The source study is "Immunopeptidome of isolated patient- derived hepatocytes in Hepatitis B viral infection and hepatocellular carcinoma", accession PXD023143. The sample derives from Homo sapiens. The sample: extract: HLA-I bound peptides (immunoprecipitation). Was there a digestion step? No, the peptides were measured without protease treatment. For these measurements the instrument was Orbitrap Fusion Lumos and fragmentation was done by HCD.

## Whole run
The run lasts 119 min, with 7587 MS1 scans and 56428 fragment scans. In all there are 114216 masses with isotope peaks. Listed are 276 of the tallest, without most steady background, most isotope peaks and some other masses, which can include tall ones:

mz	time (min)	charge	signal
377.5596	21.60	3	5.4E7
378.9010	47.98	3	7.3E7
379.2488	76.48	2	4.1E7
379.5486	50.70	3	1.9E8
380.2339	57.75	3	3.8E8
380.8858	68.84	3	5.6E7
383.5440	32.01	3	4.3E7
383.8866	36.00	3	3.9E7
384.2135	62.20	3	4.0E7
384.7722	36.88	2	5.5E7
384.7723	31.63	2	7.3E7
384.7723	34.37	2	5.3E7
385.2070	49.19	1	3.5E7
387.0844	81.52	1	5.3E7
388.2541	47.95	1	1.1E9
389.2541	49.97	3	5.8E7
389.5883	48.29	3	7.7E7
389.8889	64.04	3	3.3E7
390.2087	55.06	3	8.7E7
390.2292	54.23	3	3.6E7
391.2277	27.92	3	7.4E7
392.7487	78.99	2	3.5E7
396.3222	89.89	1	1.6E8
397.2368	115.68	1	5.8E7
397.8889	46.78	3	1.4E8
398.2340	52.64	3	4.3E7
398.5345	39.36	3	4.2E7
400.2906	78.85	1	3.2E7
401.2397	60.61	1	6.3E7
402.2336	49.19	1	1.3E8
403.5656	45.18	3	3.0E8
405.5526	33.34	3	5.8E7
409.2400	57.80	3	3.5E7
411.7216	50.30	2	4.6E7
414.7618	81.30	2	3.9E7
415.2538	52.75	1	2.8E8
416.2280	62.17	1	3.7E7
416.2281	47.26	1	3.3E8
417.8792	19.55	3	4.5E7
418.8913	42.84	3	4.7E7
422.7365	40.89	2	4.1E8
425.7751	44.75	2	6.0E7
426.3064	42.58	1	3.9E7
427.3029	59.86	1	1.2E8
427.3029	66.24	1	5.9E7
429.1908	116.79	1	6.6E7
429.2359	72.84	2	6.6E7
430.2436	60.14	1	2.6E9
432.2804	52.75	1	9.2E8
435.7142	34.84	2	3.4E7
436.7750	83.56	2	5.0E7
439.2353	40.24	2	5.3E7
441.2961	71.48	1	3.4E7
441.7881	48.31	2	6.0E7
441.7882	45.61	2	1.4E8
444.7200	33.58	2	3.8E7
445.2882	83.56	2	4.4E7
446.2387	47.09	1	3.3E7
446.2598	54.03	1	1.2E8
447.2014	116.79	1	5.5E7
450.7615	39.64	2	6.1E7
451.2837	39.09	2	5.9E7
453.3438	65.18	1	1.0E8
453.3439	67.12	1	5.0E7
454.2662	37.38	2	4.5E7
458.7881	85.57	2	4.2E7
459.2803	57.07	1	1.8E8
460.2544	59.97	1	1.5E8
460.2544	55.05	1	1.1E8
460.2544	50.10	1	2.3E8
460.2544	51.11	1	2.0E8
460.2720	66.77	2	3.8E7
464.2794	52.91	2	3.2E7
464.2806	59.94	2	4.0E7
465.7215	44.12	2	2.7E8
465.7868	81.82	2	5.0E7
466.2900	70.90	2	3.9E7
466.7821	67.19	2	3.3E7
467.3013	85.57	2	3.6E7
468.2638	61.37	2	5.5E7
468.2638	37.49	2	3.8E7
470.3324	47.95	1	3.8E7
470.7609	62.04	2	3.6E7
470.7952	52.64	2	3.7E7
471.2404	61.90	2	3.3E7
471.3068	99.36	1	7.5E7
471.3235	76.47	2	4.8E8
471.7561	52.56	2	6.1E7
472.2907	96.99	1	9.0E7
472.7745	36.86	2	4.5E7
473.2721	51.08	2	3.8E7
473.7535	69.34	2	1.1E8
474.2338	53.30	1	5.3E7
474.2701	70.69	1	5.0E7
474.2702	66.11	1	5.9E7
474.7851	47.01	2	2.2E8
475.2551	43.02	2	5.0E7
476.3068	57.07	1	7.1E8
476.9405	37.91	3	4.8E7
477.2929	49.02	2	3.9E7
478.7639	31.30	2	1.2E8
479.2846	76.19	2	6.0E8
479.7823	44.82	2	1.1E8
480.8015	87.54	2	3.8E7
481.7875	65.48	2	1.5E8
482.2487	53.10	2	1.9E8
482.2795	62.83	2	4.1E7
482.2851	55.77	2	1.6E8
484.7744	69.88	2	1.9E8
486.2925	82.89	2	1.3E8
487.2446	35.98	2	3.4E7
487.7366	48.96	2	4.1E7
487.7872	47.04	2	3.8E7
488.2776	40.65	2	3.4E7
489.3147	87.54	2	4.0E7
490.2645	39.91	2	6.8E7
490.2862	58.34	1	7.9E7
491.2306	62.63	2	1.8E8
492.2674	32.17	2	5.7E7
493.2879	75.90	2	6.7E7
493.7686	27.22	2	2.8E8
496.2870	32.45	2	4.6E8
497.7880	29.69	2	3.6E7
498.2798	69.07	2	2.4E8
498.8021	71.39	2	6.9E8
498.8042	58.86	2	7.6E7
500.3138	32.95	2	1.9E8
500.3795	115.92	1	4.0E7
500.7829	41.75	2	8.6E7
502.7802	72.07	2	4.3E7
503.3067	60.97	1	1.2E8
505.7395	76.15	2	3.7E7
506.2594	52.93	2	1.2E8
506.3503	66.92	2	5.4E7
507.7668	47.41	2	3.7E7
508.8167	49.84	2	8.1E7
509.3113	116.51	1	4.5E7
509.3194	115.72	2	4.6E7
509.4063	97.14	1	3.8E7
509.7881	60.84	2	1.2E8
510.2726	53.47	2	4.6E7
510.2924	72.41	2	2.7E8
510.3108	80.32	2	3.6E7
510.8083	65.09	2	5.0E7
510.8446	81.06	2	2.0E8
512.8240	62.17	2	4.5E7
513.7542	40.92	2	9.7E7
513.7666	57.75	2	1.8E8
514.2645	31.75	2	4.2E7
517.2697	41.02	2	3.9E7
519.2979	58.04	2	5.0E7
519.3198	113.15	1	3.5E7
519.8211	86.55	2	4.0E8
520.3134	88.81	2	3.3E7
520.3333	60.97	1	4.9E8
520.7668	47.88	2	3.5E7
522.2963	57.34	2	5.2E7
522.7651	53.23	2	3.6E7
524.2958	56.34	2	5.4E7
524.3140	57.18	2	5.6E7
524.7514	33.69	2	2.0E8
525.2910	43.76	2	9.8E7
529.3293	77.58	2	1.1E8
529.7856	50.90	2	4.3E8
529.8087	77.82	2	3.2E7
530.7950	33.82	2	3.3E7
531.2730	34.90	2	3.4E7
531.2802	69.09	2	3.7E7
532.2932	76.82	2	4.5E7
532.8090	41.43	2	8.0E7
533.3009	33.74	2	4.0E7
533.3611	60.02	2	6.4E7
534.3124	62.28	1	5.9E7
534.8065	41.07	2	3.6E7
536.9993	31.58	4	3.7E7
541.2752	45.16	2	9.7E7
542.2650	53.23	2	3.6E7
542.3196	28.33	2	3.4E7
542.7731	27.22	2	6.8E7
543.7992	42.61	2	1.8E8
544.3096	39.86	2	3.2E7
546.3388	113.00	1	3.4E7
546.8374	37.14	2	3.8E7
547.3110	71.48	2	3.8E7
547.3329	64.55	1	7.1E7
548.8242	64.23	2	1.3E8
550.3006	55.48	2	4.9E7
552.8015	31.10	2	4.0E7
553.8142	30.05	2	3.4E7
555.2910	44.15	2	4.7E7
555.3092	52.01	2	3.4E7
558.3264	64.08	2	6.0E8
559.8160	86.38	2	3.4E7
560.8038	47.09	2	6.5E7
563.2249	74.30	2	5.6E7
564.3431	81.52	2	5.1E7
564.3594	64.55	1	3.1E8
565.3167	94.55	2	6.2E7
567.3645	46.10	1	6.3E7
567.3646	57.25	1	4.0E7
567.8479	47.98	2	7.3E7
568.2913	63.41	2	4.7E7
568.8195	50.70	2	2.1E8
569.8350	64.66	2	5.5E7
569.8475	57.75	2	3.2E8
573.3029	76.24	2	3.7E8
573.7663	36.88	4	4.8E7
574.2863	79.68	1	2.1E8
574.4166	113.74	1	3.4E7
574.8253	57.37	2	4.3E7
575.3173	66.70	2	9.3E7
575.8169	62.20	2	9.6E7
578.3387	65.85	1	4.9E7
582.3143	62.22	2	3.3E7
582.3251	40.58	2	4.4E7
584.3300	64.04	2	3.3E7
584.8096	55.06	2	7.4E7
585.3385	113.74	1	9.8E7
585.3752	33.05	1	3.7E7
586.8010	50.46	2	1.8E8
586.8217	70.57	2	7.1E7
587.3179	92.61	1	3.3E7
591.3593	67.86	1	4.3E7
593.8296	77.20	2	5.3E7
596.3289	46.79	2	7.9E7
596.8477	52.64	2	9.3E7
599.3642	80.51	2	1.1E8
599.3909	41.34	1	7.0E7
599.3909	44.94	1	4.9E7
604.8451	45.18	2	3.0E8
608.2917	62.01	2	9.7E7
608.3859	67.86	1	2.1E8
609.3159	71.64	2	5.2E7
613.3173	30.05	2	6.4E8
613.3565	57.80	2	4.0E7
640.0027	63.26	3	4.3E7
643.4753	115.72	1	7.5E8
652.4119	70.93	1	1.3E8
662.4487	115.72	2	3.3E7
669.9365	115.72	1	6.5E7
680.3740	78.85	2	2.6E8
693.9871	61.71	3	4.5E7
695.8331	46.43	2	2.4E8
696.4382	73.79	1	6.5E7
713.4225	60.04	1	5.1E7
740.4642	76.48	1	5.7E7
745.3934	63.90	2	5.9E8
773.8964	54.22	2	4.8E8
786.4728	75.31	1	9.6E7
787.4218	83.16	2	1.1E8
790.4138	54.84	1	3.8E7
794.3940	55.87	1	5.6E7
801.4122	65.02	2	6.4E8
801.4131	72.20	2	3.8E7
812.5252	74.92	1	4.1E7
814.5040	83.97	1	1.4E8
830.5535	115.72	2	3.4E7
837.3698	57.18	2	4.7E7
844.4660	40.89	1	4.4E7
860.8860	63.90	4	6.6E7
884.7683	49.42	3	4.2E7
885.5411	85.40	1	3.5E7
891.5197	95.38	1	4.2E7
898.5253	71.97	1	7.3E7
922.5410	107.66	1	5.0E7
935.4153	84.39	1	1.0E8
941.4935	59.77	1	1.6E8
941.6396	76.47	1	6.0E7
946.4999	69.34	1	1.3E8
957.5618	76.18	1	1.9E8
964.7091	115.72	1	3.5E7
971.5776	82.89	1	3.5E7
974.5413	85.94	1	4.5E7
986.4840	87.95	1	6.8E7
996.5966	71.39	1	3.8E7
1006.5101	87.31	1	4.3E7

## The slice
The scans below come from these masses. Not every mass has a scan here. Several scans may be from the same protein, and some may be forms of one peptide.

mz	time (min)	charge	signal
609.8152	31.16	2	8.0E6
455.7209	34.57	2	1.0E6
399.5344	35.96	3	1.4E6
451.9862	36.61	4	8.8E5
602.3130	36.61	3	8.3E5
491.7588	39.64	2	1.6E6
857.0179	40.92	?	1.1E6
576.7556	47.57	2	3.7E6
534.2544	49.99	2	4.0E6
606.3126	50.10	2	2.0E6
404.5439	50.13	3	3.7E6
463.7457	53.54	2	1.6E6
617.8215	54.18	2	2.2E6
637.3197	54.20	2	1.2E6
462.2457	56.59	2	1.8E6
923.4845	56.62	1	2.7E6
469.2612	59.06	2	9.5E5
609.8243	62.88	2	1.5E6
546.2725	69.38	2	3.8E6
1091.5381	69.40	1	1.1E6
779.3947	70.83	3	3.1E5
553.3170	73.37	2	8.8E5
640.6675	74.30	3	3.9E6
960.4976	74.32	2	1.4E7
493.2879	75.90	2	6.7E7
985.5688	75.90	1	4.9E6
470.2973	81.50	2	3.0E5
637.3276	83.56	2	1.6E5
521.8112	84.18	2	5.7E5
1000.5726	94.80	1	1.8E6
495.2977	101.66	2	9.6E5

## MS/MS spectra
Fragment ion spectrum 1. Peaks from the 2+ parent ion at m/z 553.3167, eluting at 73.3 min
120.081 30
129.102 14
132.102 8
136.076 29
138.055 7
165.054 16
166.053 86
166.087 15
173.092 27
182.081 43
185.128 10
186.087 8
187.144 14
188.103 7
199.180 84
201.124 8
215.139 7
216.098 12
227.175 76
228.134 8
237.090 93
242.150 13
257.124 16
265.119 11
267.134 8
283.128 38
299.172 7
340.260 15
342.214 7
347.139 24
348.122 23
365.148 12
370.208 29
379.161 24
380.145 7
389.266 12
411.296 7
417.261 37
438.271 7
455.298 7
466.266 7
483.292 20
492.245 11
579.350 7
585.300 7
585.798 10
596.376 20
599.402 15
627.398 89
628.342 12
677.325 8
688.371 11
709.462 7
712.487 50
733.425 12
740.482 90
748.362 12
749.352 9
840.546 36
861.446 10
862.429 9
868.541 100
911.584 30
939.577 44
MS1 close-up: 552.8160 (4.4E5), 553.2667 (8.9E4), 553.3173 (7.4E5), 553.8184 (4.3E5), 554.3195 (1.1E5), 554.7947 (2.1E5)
Proposed sequence: LLIAGQINTY (prob. 99%)
Source protein: Eukaryotic translation initiation factor 3 subunit H (EIF3H, O15372)
Fragment annotation: 182.081 y1 | 283.128 y2 | 227.175 b2 | 340.260 b3 | 411.296 b4 | 596.376 b6 | 709.462 b7 | 265.119 y2-H2O | 379.161 y3-H2O | 380.145 y3-NH3 | 492.245 y4-H2O | 677.325 y6-H2O | 748.362 y7-H2O | 749.352 y7-NH3 | 861.446 y8-H2O | 862.429 y8-NH3 | 579.350 b6-NH3 | 199.180 a2 | 242.150 internal IAG | 257.124 internal AGQ | 299.172 internal GQI | 370.208 internal IAGQ | 136.076 imm. Y
Looks chimeric with: RLFPLIQAM(+15.99) [z=2] - 166.053 y1 | 237.090 y2 | 365.148 y3 | 417.261 b3 | 627.398 b5 | 688.371 y6 | 740.482 b6 | 868.541 b7 | 939.577 b8

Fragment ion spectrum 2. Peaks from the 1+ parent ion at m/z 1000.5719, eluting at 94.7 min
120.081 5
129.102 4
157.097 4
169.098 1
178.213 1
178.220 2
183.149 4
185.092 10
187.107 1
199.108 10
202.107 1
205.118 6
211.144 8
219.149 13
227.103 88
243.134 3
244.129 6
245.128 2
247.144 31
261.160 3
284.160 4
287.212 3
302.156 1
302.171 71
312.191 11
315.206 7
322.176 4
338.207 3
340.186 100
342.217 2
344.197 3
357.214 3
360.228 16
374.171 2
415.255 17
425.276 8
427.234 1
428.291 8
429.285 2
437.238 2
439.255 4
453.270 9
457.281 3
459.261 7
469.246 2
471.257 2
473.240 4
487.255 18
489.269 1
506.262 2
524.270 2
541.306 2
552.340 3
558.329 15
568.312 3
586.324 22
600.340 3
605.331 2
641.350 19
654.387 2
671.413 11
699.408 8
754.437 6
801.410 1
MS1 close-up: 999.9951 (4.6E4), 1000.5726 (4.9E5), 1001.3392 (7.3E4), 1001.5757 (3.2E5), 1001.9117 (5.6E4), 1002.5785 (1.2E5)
Proposed sequence: FVLPELPSV (prob. 99%)
Source protein: IST1 homolog (IST1, P53990)
Fragment annotation: 205.118 y2 | 302.171 y3 | 415.255 y4 | 641.350 y6 | 754.437 y7 | 247.144 b2 | 360.228 b3 | 457.281 b4 | 586.324 b5 | 699.408 b6 | 187.107 y2-H2O | 284.160 y3-H2O | 568.312 b5-H2O | 219.149 a2 | 429.285 a4 | 558.329 a5 | 671.413 a6 | 322.176 internal LPE-H2O | 340.186 internal LPE | 437.238 internal PELP | 439.255 internal VLPE | 453.270 internal LPEL | 524.270 internal PELPS | 120.081 imm. F

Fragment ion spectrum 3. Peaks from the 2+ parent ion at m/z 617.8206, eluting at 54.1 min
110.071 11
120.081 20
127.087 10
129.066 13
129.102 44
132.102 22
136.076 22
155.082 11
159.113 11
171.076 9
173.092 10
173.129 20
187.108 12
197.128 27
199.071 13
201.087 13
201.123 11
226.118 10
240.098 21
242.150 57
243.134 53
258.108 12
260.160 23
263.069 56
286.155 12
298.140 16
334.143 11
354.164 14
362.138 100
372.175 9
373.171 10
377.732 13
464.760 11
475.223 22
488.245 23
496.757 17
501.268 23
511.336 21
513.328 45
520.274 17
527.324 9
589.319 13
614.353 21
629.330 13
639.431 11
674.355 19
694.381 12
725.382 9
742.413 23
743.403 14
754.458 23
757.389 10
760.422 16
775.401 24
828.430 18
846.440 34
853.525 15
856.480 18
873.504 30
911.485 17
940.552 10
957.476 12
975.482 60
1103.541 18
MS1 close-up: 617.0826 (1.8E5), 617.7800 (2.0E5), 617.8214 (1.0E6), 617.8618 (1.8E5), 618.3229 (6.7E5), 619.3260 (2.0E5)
Proposed sequence: M(+15.99)DVLKATAEQI (prob. 99%)
Source protein: 2,4-dienoyl-CoA reductase [(3E)-enoyl-CoA-producing], mitochondrial (DECR1, Q16698)
Fragment annotation: 132.102 y1 | 260.160 y2 | 760.422 y7 | 873.504 y8 | 263.069 b2 | 362.138 b3 | 475.223 b4 | 674.355 b6 | 775.401 b7 | 846.440 b8 | 975.482 b9 | 488.245 b9²⁺ | 1103.541 b10 | 242.150 y2-H2O | 243.134 y2-NH3 | 372.175 y3-NH3 | 742.413 y7-H2O | 856.480 y8-NH3 | 199.071 b2-CH4SO | 298.140 b3-CH4SO | 757.389 b7-H2O | 828.430 b8-H2O | 911.485 b9-CH4SO | 957.476 b9-H2O | 334.143 a3 | 155.082 internal AT-H2O | 173.092 internal AT | 201.087 internal AE | 240.098 internal EQ-H2O | 258.108 internal EQ | 373.171 internal ATAE

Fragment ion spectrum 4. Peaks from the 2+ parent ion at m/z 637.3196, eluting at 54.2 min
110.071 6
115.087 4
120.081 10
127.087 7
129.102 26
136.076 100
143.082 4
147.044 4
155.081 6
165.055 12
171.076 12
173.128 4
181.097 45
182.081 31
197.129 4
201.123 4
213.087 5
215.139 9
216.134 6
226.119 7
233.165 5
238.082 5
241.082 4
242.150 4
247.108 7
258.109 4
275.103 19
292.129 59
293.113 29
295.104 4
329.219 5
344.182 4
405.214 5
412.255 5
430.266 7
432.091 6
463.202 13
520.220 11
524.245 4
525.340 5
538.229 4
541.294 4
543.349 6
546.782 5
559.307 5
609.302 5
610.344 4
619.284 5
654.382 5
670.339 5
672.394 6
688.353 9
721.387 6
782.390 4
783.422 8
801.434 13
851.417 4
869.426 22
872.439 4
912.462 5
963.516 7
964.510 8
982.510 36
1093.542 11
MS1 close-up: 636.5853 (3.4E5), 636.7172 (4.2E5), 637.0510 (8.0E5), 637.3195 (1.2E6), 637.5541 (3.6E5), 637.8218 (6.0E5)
Proposed sequence: YQISKTIEEY (prob. 99%)
Source protein: Phosphoglucomutase-like protein 5 (PGM5, Q15124)
Fragment annotation: 182.081 y1 | 782.390 y6 | 869.426 y7 | 982.510 y8 | 292.129 b2 | 405.214 b3 | 721.387 b6 | 963.516 b8 | 546.782 b9²⁺ | 293.113 y2-H2O | 851.417 y7-H2O | 1093.542 y9-NH3 | 275.103 b2-NH3 | 173.128 internal IS-CO | 197.129 internal TI-H2O | 201.123 internal IS | 215.139 internal TI | 216.134 internal SK | 242.150 internal QI | 329.219 internal ISK | 344.182 internal TIE | 430.266 internal ISKT | 136.076 imm. Y

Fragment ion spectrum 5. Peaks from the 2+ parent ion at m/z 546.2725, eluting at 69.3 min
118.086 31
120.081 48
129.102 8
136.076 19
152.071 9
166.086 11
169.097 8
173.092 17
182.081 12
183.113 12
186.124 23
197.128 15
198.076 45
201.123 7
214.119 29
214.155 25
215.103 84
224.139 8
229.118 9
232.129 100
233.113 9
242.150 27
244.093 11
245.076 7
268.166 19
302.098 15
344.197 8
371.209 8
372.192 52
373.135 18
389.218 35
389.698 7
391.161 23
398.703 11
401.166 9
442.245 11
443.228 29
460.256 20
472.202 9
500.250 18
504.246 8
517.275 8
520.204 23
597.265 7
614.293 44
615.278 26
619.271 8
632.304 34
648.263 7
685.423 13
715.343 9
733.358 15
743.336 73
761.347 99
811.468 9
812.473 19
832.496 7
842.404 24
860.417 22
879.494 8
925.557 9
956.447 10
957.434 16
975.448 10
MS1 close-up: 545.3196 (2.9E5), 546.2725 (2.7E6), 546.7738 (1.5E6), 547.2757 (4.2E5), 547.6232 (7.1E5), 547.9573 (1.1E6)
Proposed sequence: QLFAGDEVNV (prob. 99%)
Source protein: Cysteine dioxygenase type 1 (CDO1, Q16878)
Fragment annotation: 118.086 y1 | 232.129 y2 | 242.150 b2 | 389.218 b3 | 460.256 b4 | 517.275 b5 | 632.304 b6 | 761.347 b7 | 860.417 b8 | 214.119 y2-H2O | 215.103 y2-NH3 | 224.139 b2-H2O | 371.209 b3-H2O | 372.192 b3-NH3 | 442.245 b4-H2O | 443.228 b4-NH3 | 500.250 b5-NH3 | 614.293 b6-H2O | 615.278 b6-NH3 | 743.336 b7-H2O | 842.404 b8-H2O | 956.447 b9-H2O | 957.434 b9-NH3 | 214.155 a2 | 201.123 internal EV-CO | 229.118 internal EV | 244.093 internal AGD | 245.076 internal DE | 302.098 internal GDE | 373.135 internal AGDE | 391.161 internal FAGD | 401.166 internal GDEV | 120.081 imm. F

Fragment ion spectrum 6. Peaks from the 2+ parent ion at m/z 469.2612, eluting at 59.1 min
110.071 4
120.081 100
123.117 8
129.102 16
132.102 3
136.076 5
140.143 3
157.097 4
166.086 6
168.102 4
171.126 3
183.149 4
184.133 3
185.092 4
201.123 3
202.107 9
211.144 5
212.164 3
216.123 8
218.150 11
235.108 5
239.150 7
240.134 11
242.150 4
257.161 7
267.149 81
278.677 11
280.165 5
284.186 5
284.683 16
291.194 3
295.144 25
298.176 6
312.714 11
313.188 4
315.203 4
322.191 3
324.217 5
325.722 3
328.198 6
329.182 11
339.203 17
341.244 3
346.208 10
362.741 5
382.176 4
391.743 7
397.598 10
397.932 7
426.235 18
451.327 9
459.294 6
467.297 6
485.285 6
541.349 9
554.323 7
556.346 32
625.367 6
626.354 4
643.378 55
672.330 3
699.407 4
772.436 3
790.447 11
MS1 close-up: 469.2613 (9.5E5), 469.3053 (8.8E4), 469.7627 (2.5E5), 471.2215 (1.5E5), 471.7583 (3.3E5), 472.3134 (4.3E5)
Proposed sequence: FFSPLQKA (prob. 99%)
Source protein: 2,4-dienoyl-CoA reductase [(3E)-enoyl-CoA-producing], mitochondrial (DECR1, Q16698)
Fragment annotation: 218.150 y2 | 346.208 y3 | 459.294 y4 | 556.346 y5 | 278.677 y5²⁺ | 643.378 y6 | 322.191 y6²⁺ | 790.447 y7 | 295.144 b2 | 382.176 b3 | 201.123 y2-NH3 | 328.198 y3-H2O | 329.182 y3-NH3 | 625.367 y6-H2O | 626.354 y6-NH3 | 313.188 y6-H2O²⁺ | 772.436 y7-H2O | 267.149 a2 | 157.097 internal SP-CO | 183.149 internal PL-CO | 185.092 internal SP | 211.144 internal PL | 235.108 internal FS | 242.150 internal LQ | 257.161 internal QK | 280.165 internal SPL-H2O | 298.176 internal SPL | 339.203 internal PLQ | 426.235 internal SPLQ | 467.297 internal PLQK | 120.081 imm. F

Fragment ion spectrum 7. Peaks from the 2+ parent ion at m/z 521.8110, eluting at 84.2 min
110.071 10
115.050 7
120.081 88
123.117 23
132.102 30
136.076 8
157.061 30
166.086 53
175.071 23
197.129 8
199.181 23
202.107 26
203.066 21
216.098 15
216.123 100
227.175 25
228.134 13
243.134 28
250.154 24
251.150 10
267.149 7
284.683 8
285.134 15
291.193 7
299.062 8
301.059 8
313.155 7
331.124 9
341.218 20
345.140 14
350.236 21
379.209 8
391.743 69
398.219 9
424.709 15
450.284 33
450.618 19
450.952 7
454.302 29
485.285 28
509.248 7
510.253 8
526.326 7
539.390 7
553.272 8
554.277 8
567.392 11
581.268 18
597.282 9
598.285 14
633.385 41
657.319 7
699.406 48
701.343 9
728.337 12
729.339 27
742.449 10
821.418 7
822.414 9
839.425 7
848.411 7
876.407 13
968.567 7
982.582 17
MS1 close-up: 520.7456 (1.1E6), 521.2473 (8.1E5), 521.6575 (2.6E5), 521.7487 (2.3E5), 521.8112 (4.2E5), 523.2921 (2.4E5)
Proposed sequence: NLIILAGSEL (prob. 90%)
Source protein: Zinc finger protein 846 (ZNF846, Q147U1)
Fragment annotation: 132.102 y1 | 228.134 b2 | 341.218 b3 | 454.302 b4 | 243.134 y2-H2O
Looks chimeric with: SDQIHFFF [z=2] - 166.086 y1 | 203.066 b2 | 313.155 y2 | 331.124 b3 | 581.268 b5 | 597.282 y4 | 728.337 b6

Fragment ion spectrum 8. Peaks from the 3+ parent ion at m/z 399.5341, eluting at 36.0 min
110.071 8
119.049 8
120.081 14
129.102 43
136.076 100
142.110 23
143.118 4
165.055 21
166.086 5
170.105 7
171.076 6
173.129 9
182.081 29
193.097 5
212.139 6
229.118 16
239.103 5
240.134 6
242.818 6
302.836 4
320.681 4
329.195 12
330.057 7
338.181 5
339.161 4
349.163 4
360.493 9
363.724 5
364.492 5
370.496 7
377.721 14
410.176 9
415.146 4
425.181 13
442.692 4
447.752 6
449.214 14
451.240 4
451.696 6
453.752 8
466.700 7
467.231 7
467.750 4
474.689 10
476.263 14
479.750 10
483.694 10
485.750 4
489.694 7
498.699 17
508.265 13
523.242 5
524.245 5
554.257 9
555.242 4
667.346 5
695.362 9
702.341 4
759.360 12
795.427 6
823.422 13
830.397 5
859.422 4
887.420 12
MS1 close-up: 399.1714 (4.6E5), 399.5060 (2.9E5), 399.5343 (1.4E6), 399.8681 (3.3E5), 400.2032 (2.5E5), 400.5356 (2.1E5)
Proposed sequence: KQFRPPM(+15.99)GGY (prob. 99%)
Source protein: ADP-sugar pyrophosphatase (NUDT5, Q9UKK9)
Fragment annotation: 182.081 y1 | 239.103 y2 | 329.195 b5²⁺ | 377.721 b6²⁺ | 451.240 b7²⁺ | 479.750 b8²⁺ | 508.265 b9²⁺ | 240.134 b2-NH3 | 120.081 b2-H2O²⁺ | 320.681 b5-NH3²⁺ | 136.076 imm. Y

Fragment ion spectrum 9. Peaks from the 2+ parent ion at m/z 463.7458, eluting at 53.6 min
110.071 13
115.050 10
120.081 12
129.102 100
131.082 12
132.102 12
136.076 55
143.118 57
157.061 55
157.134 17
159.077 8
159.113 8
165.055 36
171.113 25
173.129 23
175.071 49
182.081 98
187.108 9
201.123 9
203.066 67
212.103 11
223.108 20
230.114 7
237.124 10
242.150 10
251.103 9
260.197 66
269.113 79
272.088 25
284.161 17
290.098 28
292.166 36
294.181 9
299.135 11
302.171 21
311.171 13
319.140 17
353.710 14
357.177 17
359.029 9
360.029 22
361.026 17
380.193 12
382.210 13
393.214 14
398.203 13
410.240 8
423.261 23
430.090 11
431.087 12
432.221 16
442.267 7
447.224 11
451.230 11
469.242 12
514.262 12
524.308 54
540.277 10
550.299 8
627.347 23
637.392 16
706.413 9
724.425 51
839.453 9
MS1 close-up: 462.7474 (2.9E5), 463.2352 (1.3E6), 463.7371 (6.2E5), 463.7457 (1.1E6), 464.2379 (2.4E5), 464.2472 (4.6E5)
Proposed sequence: SDSLTYKL (prob. 99%)
Source protein: Rab3 GTPase-activating protein catalytic subunit (RAB3GAP1, Q15042)
Fragment annotation: 132.102 y1 | 260.197 y2 | 423.261 y3 | 524.308 y4 | 637.392 y5 | 724.425 y6 | 839.453 y7 | 203.066 b2 | 290.098 b3 | 706.413 y6-H2O | 353.710 y6-H2O²⁺ | 272.088 b3-H2O | 175.071 a2 | 284.161 internal SLT-H2O | 302.171 internal SLT | 393.214 internal TYK | 136.076 imm. Y

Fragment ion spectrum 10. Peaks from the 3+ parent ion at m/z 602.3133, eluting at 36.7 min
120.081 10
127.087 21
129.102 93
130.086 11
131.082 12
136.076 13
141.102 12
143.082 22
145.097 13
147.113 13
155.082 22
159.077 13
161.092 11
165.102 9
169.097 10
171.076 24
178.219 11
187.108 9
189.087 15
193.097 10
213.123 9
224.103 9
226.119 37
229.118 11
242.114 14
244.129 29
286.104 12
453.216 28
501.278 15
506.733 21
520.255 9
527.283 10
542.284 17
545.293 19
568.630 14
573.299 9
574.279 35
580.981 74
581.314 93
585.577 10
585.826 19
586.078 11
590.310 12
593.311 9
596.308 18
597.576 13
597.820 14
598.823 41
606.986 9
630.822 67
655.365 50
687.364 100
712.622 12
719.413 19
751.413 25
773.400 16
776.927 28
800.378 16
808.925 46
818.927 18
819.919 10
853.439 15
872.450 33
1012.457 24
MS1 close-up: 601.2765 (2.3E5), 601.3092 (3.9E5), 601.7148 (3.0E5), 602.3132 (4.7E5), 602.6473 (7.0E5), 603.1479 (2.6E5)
Proposed sequence: STDKLIIENRDM(+15.99)PRT (prob. 99%)
Source protein: LYR motif-containing protein 4 (LYRM4, Q9HD34)
Fragment annotation: 520.255 y4 | 453.216 y7²⁺ | 574.279 y9²⁺ | 630.822 y10²⁺ | 687.364 y11²⁺ | 751.413 y12²⁺ | 501.278 y12³⁺ | 808.925 y13²⁺ | 573.299 y14³⁺ | 189.087 b2 | 545.293 b5 | 585.826 b10²⁺ | 542.284 y9-CH4SO²⁺ | 598.823 y10-CH4SO²⁺ | 655.365 y11-CH4SO²⁺ | 719.413 y12-CH4SO²⁺ | 776.927 y13-CH4SO²⁺ | 171.076 b2-H2O | 286.104 b3-H2O | 527.283 b5-H2O | 161.092 a2 | 580.981 precursor-CH4SO³⁺ | 596.308 precursor-H2O³⁺ | 581.314 precursor-CH4SO³⁺ M+1

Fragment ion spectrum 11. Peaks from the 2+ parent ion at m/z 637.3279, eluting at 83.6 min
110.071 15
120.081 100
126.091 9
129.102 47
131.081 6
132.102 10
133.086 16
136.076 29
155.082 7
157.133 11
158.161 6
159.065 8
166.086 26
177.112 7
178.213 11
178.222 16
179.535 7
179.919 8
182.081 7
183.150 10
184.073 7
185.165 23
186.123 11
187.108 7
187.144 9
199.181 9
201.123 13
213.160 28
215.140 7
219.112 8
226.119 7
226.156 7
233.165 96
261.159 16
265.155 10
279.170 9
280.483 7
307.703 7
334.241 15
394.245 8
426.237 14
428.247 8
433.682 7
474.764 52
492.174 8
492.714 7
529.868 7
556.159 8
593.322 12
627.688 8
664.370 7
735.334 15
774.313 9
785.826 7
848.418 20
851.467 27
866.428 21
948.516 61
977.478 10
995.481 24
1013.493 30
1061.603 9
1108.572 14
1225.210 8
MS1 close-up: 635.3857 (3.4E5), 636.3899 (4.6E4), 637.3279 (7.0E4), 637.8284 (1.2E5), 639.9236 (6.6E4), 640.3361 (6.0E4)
Proposed sequence: FIFDSAGKELF (prob. 99%)
Source protein: Intraflagellar transport protein 27 homolog (IFT27, Q9BW83)
Fragment annotation: 166.086 y1 | 279.170 y2 | 664.370 y6 | 1013.493 y9 | 261.159 b2 | 995.481 b9 | 1108.572 b10 | 977.478 b9-H2O | 233.165 a2 | 428.247 internal GKEL | 120.081 imm. F

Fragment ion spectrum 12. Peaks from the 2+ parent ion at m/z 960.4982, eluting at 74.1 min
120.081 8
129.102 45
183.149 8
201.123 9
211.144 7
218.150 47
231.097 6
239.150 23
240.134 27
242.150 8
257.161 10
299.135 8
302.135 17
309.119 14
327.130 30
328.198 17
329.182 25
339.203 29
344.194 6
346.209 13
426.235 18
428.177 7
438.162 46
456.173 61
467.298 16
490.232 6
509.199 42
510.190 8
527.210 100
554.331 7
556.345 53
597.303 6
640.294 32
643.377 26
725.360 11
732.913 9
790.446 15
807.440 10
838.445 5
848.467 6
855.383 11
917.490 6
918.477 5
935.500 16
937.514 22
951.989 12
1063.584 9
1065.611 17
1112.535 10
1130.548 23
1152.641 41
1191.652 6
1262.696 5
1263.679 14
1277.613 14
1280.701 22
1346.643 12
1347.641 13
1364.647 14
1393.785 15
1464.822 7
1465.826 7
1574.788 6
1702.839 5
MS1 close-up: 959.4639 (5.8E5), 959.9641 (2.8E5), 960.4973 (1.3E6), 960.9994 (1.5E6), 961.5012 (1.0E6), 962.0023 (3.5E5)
Against scan 6, the neutral mass is about 982.47 Da heavier. Shared peaks include scan 6's y2, y3, y5, y6 and y7. Moved by the same mass: that scan's b2 to 1277.613 (b11 here), b3 to 1364.647 (b12 here).
Proposed sequence: (-17.03)-QNTEALQSKFFSPLQKA (prob. 99%)
Source protein: 2,4-dienoyl-CoA reductase [(3E)-enoyl-CoA-producing], mitochondrial (DECR1, Q16698)
Fragment annotation: 218.150 y2 | 346.209 y3 | 556.345 y5 | 643.377 y6 | 790.446 y7 | 937.514 y8 | 1065.611 y9 | 1152.641 y10 | 1280.701 y11 | 1393.785 y12 | 1464.822 y13 | 732.913 y13²⁺ | 327.130 b3 | 456.173 b4 | 527.210 b5 | 640.294 b6 | 855.383 b8 | 1130.548 b10 | 1277.613 b11 | 1364.647 b12 | 1574.788 b14 | 1702.839 b15 | 201.123 y2-NH3 | 328.198 y3-H2O | 329.182 y3-NH3 | 1262.696 y11-H2O | 1263.679 y11-NH3 | 309.119 b3-H2O | 438.162 b4-H2O | 509.199 b5-H2O | 1112.535 b10-H2O | 1346.643 b12-H2O | 299.135 a3 | 428.177 a4 | 951.989 precursor-NH3²⁺ | 183.149 internal PL-CO | 211.144 internal PL | 231.097 internal TE | 242.150 internal LQ | 257.161 internal QK | 302.135 internal TEA | 339.203 internal PLQ | 344.194 internal QSK | 426.235 internal SPLQ | 467.298 internal PLQK | 120.081 imm. F | 1347.641 b12-H2O M+1 | 1465.826 y13 M+1

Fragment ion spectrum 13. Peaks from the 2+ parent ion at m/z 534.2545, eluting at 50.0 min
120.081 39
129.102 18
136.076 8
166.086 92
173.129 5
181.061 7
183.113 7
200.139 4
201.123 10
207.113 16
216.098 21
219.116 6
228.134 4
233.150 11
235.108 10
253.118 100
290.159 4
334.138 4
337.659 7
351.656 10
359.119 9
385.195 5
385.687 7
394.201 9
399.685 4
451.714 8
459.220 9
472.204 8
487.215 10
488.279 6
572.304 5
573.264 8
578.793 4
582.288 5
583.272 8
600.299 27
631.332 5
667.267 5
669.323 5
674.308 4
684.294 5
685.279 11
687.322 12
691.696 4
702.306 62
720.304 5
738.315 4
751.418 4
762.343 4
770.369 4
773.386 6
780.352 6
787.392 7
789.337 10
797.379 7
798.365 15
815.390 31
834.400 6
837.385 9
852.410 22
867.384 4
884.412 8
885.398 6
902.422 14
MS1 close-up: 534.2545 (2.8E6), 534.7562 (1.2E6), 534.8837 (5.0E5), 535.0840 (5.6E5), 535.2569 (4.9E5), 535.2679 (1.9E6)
Proposed sequence: SQKDNELSF (prob. 99%)
Source protein: ABI gene family member 3 (ABI3, Q9P2A4)
Fragment annotation: 166.086 y1 | 253.118 y2 | 852.410 y7 | 216.098 b2 | 459.220 b4 | 573.264 b5 | 702.306 b6 | 351.656 b6²⁺ | 815.390 b7 | 902.422 b8 | 451.714 b8²⁺ | 235.108 y2-H2O | 834.400 y7-H2O | 684.294 b6-H2O | 685.279 b6-NH3 | 797.379 b7-H2O | 798.365 b7-NH3 | 399.685 b7-NH3²⁺ | 884.412 b8-H2O | 885.398 b8-NH3 | 674.308 a6 | 787.392 a7 | 173.129 internal LS-CO | 183.113 internal LS-H2O | 201.123 internal LS | 359.119 internal DNE | 472.204 internal DNEL | 487.215 internal KDNE | 120.081 imm. F

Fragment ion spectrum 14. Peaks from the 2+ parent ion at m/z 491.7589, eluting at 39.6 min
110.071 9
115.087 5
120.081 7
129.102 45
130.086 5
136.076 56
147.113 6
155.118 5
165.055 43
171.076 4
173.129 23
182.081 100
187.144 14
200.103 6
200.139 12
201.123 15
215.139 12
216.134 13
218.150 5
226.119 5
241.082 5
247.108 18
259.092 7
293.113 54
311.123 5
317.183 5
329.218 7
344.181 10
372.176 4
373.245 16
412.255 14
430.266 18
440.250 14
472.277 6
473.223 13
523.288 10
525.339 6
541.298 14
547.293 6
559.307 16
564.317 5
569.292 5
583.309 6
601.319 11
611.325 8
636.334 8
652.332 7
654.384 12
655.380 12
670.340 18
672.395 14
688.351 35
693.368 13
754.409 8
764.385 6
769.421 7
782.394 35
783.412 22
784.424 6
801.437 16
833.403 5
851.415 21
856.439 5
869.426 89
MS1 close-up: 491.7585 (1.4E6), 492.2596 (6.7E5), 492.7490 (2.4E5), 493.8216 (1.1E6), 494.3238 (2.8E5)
Relative to scan 4, the neutral mass is about 291.12 Da lighter. Shared peaks include that scan's y1, y6 and y7. Moved by the same mass: scan 4's b6 to 430.266 (b4 here), b8 to 672.395 (b6 here).
Proposed sequence: ISKTIEEY (prob. 99%)
Source protein: Phosphoglucomutase-like protein 5 (PGM5, Q15124) (or a close relative)
Fragment annotation: 182.081 y1 | 311.123 y2 | 782.394 y6 | 869.426 y7 | 201.123 b2 | 329.218 b3 | 430.266 b4 | 672.395 b6 | 801.437 b7 | 293.113 y2-H2O | 764.385 y6-H2O | 851.415 y7-H2O | 412.255 b4-H2O | 525.339 b5-H2O | 654.384 b6-H2O | 173.129 a2 | 187.144 internal TI-CO | 215.139 internal TI | 216.134 internal SK | 241.082 internal EE-H2O | 259.092 internal EE | 317.183 internal SKT | 344.181 internal TIE | 372.176 internal IEE | 472.277 internal KTIE | 473.223 internal TIEE | 136.076 imm. Y

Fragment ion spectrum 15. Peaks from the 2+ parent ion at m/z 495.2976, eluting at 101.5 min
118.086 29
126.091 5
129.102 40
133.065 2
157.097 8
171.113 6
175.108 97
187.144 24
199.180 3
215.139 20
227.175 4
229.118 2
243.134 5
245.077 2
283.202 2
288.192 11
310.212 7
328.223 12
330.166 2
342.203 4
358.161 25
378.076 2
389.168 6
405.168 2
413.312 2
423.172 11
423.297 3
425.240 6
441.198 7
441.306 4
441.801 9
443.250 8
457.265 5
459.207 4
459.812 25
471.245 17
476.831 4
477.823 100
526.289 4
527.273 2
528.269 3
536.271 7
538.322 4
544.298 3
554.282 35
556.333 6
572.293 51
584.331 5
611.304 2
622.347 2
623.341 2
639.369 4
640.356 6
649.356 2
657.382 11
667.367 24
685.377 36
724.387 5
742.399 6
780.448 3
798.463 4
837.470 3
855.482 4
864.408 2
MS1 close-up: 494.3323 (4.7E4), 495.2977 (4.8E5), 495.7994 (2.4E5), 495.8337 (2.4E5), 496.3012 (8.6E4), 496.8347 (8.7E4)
Proposed sequence: none found

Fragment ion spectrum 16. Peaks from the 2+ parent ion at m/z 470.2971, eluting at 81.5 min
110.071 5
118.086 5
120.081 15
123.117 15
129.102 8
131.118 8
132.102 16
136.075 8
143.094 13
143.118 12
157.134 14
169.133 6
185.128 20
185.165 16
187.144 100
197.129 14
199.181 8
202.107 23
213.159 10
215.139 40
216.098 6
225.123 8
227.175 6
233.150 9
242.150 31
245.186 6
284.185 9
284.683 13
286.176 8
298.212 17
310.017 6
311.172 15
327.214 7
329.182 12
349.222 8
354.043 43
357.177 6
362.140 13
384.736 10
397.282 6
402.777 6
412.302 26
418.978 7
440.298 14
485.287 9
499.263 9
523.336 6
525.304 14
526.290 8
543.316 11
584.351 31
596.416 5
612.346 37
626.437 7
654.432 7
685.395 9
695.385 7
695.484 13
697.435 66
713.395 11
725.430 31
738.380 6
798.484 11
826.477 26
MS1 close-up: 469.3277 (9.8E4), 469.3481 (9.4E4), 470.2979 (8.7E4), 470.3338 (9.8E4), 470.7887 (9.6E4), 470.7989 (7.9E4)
Proposed sequence: LAIVPVNTL (prob. 99%)
Source protein: Helicase ARIP4 (RAD54L2, Q9Y4B4)
Fragment annotation: 132.102 y1 | 233.150 y2 | 543.316 y5 | 185.128 b2 | 298.212 b3 | 397.282 b4 | 215.139 y2-H2O | 329.182 y3-H2O | 525.304 y5-H2O | 526.290 y5-NH3 | 157.134 a2

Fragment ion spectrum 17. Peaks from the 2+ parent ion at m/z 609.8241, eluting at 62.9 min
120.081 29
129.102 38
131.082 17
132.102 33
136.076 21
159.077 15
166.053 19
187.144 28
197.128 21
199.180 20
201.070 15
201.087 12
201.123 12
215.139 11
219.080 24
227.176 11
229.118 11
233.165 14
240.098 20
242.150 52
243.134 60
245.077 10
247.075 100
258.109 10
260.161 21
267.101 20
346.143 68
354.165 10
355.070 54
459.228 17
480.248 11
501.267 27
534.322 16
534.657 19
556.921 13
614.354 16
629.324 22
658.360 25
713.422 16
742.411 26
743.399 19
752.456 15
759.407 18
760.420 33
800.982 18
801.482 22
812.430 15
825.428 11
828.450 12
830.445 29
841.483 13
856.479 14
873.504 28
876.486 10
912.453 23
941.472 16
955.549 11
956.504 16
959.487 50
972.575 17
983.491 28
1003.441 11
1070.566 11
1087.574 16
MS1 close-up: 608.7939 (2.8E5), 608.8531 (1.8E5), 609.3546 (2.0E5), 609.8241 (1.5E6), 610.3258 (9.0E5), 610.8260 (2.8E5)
Against scan 3, this peptide measures about 15.99 Da lighter. Shared peaks include scan 3's y1, y2, y7 and y8. Shifted by that mass: scan 3's b2 to 247.075, b3 to 346.143, b4 to 459.228, b6 to 658.360, b7 to 759.407.
Proposed sequence: MDVLKATAEQI (prob. 99%)
Source protein: 2,4-dienoyl-CoA reductase [(3E)-enoyl-CoA-producing], mitochondrial (DECR1, Q16698)
Fragment annotation: 132.102 y1 | 260.161 y2 | 760.420 y7 | 873.504 y8 | 972.575 y9 | 247.075 b2 | 346.143 b3 | 459.228 b4 | 658.360 b6 | 759.407 b7 | 830.445 b8 | 959.487 b9 | 480.248 b9²⁺ | 242.150 y2-H2O | 243.134 y2-NH3 | 742.411 y7-H2O | 743.399 y7-NH3 | 856.479 y8-NH3 | 955.549 y9-NH3 | 1070.566 y10-NH3 | 812.430 b8-H2O | 941.472 b9-H2O | 219.080 a2 | 201.087 internal AE | 240.098 internal EQ-H2O | 258.109 internal EQ

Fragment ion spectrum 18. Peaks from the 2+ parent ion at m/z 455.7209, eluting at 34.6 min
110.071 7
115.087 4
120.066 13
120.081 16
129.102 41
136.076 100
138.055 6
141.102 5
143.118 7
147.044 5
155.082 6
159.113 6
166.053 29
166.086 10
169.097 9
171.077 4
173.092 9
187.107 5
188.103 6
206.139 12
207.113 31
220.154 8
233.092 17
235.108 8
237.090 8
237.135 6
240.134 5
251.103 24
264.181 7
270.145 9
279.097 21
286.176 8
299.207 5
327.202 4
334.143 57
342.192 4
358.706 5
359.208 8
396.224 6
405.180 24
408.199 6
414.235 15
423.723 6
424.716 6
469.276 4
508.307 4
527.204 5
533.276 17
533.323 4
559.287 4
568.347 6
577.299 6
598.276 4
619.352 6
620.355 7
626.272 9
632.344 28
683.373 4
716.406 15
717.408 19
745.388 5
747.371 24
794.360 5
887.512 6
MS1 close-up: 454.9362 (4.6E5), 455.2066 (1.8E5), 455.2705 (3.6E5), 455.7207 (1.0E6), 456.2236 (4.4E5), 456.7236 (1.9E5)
Proposed sequence: YDVKAPAM(+15.99) (prob. 99%)
Source protein: Small ribosomal subunit protein eS1 (RPS3A, P61247)
Fragment annotation: 166.053 y1 | 237.090 y2 | 334.143 y3 | 405.180 y4 | 533.276 y5 | 632.344 y6 | 747.371 y7 | 279.097 b2 | 577.299 b5 | 745.388 b7 | 173.092 y2-CH4SO | 270.145 y3-CH4SO | 469.276 y5-CH4SO | 568.347 y6-CH4SO | 683.373 y7-CH4SO | 559.287 b5-H2O | 251.103 a2 | 423.723 precursor-CH4SO²⁺ | 141.102 internal AP-CO | 169.097 internal AP | 240.134 internal APA | 299.207 internal VKA | 414.235 internal DVKA | 136.076 imm. Y

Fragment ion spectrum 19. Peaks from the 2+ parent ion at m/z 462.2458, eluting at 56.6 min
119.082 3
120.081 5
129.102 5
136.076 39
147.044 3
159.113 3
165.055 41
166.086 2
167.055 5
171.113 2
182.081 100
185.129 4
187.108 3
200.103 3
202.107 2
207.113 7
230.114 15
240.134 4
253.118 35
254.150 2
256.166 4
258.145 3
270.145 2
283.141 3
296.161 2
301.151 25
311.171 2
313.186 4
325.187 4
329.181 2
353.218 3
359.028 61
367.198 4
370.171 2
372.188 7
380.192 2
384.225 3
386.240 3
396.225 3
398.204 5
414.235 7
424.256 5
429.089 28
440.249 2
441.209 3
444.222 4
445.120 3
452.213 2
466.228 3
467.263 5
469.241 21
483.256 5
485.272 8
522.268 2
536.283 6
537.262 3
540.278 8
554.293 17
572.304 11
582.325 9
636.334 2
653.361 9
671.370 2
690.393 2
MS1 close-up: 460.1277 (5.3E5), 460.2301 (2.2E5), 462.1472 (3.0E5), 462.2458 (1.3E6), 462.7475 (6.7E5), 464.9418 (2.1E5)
Proposed sequence: TQALASVAY (prob. 99%)
Source protein: ABI gene family member 3 (ABI3, Q9P2A4)
Fragment annotation: 182.081 y1 | 253.118 y2 | 230.114 b2 | 301.151 b3 | 414.235 b4 | 485.272 b5 | 572.304 b6 | 671.370 b7 | 283.141 b3-H2O | 396.225 b4-H2O | 467.263 b5-H2O | 554.293 b6-H2O | 653.361 b7-H2O | 386.240 a4 | 159.113 internal SV-CO | 171.113 internal VA | 185.129 internal AL | 187.108 internal SV | 200.103 internal QA | 240.134 internal ASV-H2O | 256.166 internal ALA | 258.145 internal ASV | 313.186 internal QAL | 329.181 internal ASVA | 384.225 internal QALA | 136.076 imm. Y

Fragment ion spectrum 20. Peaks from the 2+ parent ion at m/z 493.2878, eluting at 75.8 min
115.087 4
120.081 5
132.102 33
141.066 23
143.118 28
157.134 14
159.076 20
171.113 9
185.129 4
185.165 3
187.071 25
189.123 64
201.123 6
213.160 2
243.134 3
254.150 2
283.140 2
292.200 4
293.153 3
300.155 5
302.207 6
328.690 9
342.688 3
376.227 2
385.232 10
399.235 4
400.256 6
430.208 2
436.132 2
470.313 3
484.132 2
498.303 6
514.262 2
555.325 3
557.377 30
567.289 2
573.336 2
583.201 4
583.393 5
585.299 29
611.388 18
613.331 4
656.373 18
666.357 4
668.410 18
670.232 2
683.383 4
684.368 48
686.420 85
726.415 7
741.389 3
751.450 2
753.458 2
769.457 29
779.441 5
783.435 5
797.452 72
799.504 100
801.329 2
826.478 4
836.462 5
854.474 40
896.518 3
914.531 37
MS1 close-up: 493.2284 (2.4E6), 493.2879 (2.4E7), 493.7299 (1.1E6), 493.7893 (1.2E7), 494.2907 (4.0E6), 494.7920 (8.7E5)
Proposed sequence: ADLERVLGL (prob. 99%)
Source protein: Protein Shroom1 (SHROOM1, Q2M3G4)
Fragment annotation: 132.102 y1 | 189.123 y2 | 302.207 y3 | 557.377 y5 | 686.420 y6 | 799.504 y7 | 400.256 y7²⁺ | 914.531 y8 | 187.071 b2 | 300.155 b3 | 585.299 b5 | 293.153 b5²⁺ | 684.368 b6 | 342.688 b6²⁺ | 797.452 b7 | 854.474 b8 | 171.113 y2-H2O | 668.410 y6-H2O | 896.518 y8-H2O | 567.289 b5-H2O | 666.357 b6-H2O | 779.441 b7-H2O | 836.462 b8-H2O | 159.076 a2 | 656.373 a6 | 769.457 a7 | 826.478 a8 | 185.165 internal VL-CO | 213.160 internal VL | 243.134 internal LE | 399.235 internal LER | 498.303 internal LERV | 514.262 internal DLER

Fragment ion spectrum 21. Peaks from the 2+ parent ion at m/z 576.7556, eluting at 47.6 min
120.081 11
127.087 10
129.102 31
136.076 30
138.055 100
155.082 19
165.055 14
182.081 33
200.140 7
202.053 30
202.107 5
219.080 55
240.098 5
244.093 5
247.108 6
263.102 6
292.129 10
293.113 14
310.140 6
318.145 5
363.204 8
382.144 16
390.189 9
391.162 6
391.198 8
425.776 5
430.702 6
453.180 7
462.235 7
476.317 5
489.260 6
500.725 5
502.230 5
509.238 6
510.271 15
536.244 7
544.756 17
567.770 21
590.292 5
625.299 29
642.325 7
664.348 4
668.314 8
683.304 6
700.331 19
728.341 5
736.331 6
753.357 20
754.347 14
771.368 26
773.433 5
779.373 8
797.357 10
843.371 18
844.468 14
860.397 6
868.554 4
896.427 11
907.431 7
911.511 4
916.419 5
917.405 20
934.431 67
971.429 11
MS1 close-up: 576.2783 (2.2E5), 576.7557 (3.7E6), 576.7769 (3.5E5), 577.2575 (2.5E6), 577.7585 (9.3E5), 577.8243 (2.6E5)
Proposed sequence: AM(+15.99)YAKFDQY (prob. 99%)
Source protein: Cysteine dioxygenase type 1 (CDO1, Q16878)
Fragment annotation: 182.081 y1 | 310.140 y2 | 700.331 y5 | 771.368 y6 | 934.431 y7 | 219.080 b2 | 382.144 b3 | 453.180 b4 | 728.341 b6 | 843.371 b7 | 971.429 b8 | 292.129 y2-H2O | 293.113 y2-NH3 | 683.304 y5-NH3 | 753.357 y6-H2O | 754.347 y6-NH3 | 916.419 y7-H2O | 917.405 y7-NH3 | 155.082 b2-CH4SO | 318.145 b3-CH4SO | 664.348 b6-CH4SO | 779.373 b7-CH4SO | 907.431 b8-CH4SO | 544.756 precursor-CH4SO²⁺ | 200.140 internal AK | 244.093 internal DQ | 263.102 internal FD | 363.204 internal YAK | 391.162 internal FDQ | 391.198 internal KFD | 462.235 internal AKFD | 510.271 internal YAKF | 120.081 imm. F | 136.076 imm. Y

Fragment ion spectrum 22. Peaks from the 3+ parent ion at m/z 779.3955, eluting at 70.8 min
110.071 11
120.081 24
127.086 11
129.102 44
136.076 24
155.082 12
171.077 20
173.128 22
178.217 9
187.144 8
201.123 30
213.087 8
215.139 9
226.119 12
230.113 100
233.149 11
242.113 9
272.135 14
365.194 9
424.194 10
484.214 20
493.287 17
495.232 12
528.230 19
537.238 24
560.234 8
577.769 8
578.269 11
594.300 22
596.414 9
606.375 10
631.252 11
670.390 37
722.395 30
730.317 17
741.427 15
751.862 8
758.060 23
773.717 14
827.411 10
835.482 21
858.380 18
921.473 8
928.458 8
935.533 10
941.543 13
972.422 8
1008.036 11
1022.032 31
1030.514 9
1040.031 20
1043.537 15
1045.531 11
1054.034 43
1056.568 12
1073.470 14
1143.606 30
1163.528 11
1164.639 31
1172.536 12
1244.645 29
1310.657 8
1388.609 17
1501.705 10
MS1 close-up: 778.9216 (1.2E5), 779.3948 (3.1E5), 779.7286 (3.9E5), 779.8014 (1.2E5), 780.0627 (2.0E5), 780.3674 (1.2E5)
Proposed sequence: RDPDM(+15.99)VQNTVSELIKVAGHPN (prob. 99%)
Source protein: 2,4-dienoyl-CoA reductase [(3E)-enoyl-CoA-producing], mitochondrial (DECR1, Q16698)
Fragment annotation: 230.113 y2 | 424.194 y4 | 495.232 y5 | 594.300 y6 | 722.395 y7 | 835.482 y8 | 1164.639 y11 | 272.135 b2 | 484.214 b4 | 631.252 b5 | 730.317 b6 | 858.380 b7 | 972.422 b8 | 1073.470 b9 | 537.238 b9²⁺ | 1172.536 b10 | 1388.609 b12 | 1501.705 b13 | 921.473 b16²⁺ | 1054.034 b19²⁺ | 213.087 y2-NH3 | 528.230 b9-H2O²⁺ | 577.769 b10-H2O²⁺ | 1045.531 b19-NH3²⁺ | 758.060 precursor-CH4SO³⁺ | 773.717 precursor-NH3³⁺ | 173.128 internal TV-CO | 201.123 internal TV | 365.194 internal VAGH | 110.071 imm. H | 578.269 b10-H2O²⁺ M+1

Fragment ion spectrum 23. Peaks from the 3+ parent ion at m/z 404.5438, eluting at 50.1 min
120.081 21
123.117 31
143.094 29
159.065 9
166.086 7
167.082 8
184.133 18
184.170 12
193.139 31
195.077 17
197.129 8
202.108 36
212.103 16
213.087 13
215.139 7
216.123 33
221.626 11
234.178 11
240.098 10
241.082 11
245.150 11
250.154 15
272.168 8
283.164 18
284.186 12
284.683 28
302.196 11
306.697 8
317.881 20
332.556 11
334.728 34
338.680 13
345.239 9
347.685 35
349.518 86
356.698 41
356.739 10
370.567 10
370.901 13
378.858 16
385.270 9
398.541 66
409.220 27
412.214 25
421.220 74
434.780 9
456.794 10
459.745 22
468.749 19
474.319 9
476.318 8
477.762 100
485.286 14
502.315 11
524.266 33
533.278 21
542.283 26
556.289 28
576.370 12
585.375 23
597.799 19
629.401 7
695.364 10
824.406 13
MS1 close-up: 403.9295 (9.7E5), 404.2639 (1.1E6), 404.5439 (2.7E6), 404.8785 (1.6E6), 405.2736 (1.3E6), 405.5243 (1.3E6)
Proposed sequence: QELERFSRF (prob. 99%)
Source protein: Protein Shroom1 (SHROOM1, Q2M3G4)
Fragment annotation: 166.086 y1 | 409.220 y3 | 556.289 y4 | 356.698 y5²⁺ | 421.220 y6²⁺ | 477.762 y7²⁺ | 542.283 y8²⁺ | 695.364 y5-NH3 | 824.406 y6-NH3 | 412.214 y6-H2O²⁺ | 533.278 y8-H2O²⁺ | 240.098 b2-H2O | 241.082 b2-NH3 | 398.541 precursor-H2O³⁺ | 120.081 imm. F

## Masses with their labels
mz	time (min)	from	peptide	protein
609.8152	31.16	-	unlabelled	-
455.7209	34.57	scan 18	YDVKAPAM(+15.99)	RPS3A
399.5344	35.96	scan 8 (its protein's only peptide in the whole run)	KQFRPPM(+15.99)GGY	NUDT5 (rests on one peptide)
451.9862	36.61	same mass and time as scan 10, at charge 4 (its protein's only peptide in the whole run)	STDKLIIENRDM(+15.99)PRT	LYRM4 (rests on one peptide)
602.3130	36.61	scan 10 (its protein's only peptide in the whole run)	STDKLIIENRDM(+15.99)PRT	LYRM4 (rests on one peptide)
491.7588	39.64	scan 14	ISKTIEEY	PGM5 (or a close relative)
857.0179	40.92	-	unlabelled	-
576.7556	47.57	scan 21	AM(+15.99)YAKFDQY	CDO1
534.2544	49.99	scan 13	SQKDNELSF	ABI3
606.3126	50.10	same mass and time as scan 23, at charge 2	QELERFSRF	SHROOM1
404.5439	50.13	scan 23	QELERFSRF	SHROOM1
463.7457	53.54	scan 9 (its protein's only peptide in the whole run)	SDSLTYKL	RAB3GAP1 (rests on one peptide)
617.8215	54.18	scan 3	M(+15.99)DVLKATAEQI	DECR1
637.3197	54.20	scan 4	YQISKTIEEY	PGM5
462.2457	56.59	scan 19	TQALASVAY	ABI3
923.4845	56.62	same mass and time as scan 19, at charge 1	TQALASVAY	ABI3
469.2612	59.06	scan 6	FFSPLQKA	DECR1
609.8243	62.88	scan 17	MDVLKATAEQI	DECR1
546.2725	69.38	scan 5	QLFAGDEVNV	CDO1
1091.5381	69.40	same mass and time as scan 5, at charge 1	QLFAGDEVNV	CDO1
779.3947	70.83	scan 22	RDPDM(+15.99)VQNTVSELIKVAGHPN	DECR1
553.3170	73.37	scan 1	LLIAGQINTY	EIF3H
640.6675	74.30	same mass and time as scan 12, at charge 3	(-17.03)-QNTEALQSKFFSPLQKA	DECR1
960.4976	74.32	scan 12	(-17.03)-QNTEALQSKFFSPLQKA	DECR1
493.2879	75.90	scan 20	ADLERVLGL	SHROOM1
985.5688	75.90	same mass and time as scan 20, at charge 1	ADLERVLGL	SHROOM1
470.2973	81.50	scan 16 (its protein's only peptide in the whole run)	LAIVPVNTL	RAD54L2 (rests on one peptide)
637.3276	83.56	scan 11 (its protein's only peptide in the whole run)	FIFDSAGKELF	IFT27 (rests on one peptide)
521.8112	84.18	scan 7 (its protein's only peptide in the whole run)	NLIILAGSEL	ZNF846 (rests on one peptide)
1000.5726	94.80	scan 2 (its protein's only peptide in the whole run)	FVLPELPSV	IST1 (rests on one peptide)
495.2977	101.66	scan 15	unlabelled	-

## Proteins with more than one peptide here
- Scans 3, 6, 12, 17 and 22: 4 peptides of 2,4-dienoyl-CoA reductase [(3E)-enoyl-CoA-producing], mitochondrial (DECR1, Q16698). These scans cover residues 34-50, 93-103 and 119-139 of its 335 residues.
- Scans 4 and 14: 2 peptides of Phosphoglucomutase-like protein 5 (PGM5, Q15124). These scans cover residues 153-162 of its 567 residues. 1 of the peptides could also come from a close relative.
- Scans 5 and 21: 2 peptides of Cysteine dioxygenase type 1 (CDO1, Q16878). These scans cover residues 21-30 and 48-56 of its 200 residues.
- Scans 13 and 19: 2 peptides of ABI gene family member 3 (ABI3, Q9P2A4). These scans cover residues 55-63 and 321-329 of its 366 residues.
- Scans 20 and 23: 2 peptides of Protein Shroom1 (SHROOM1, Q2M3G4). These scans cover residues 697-705 and 707-715 of its 852 residues.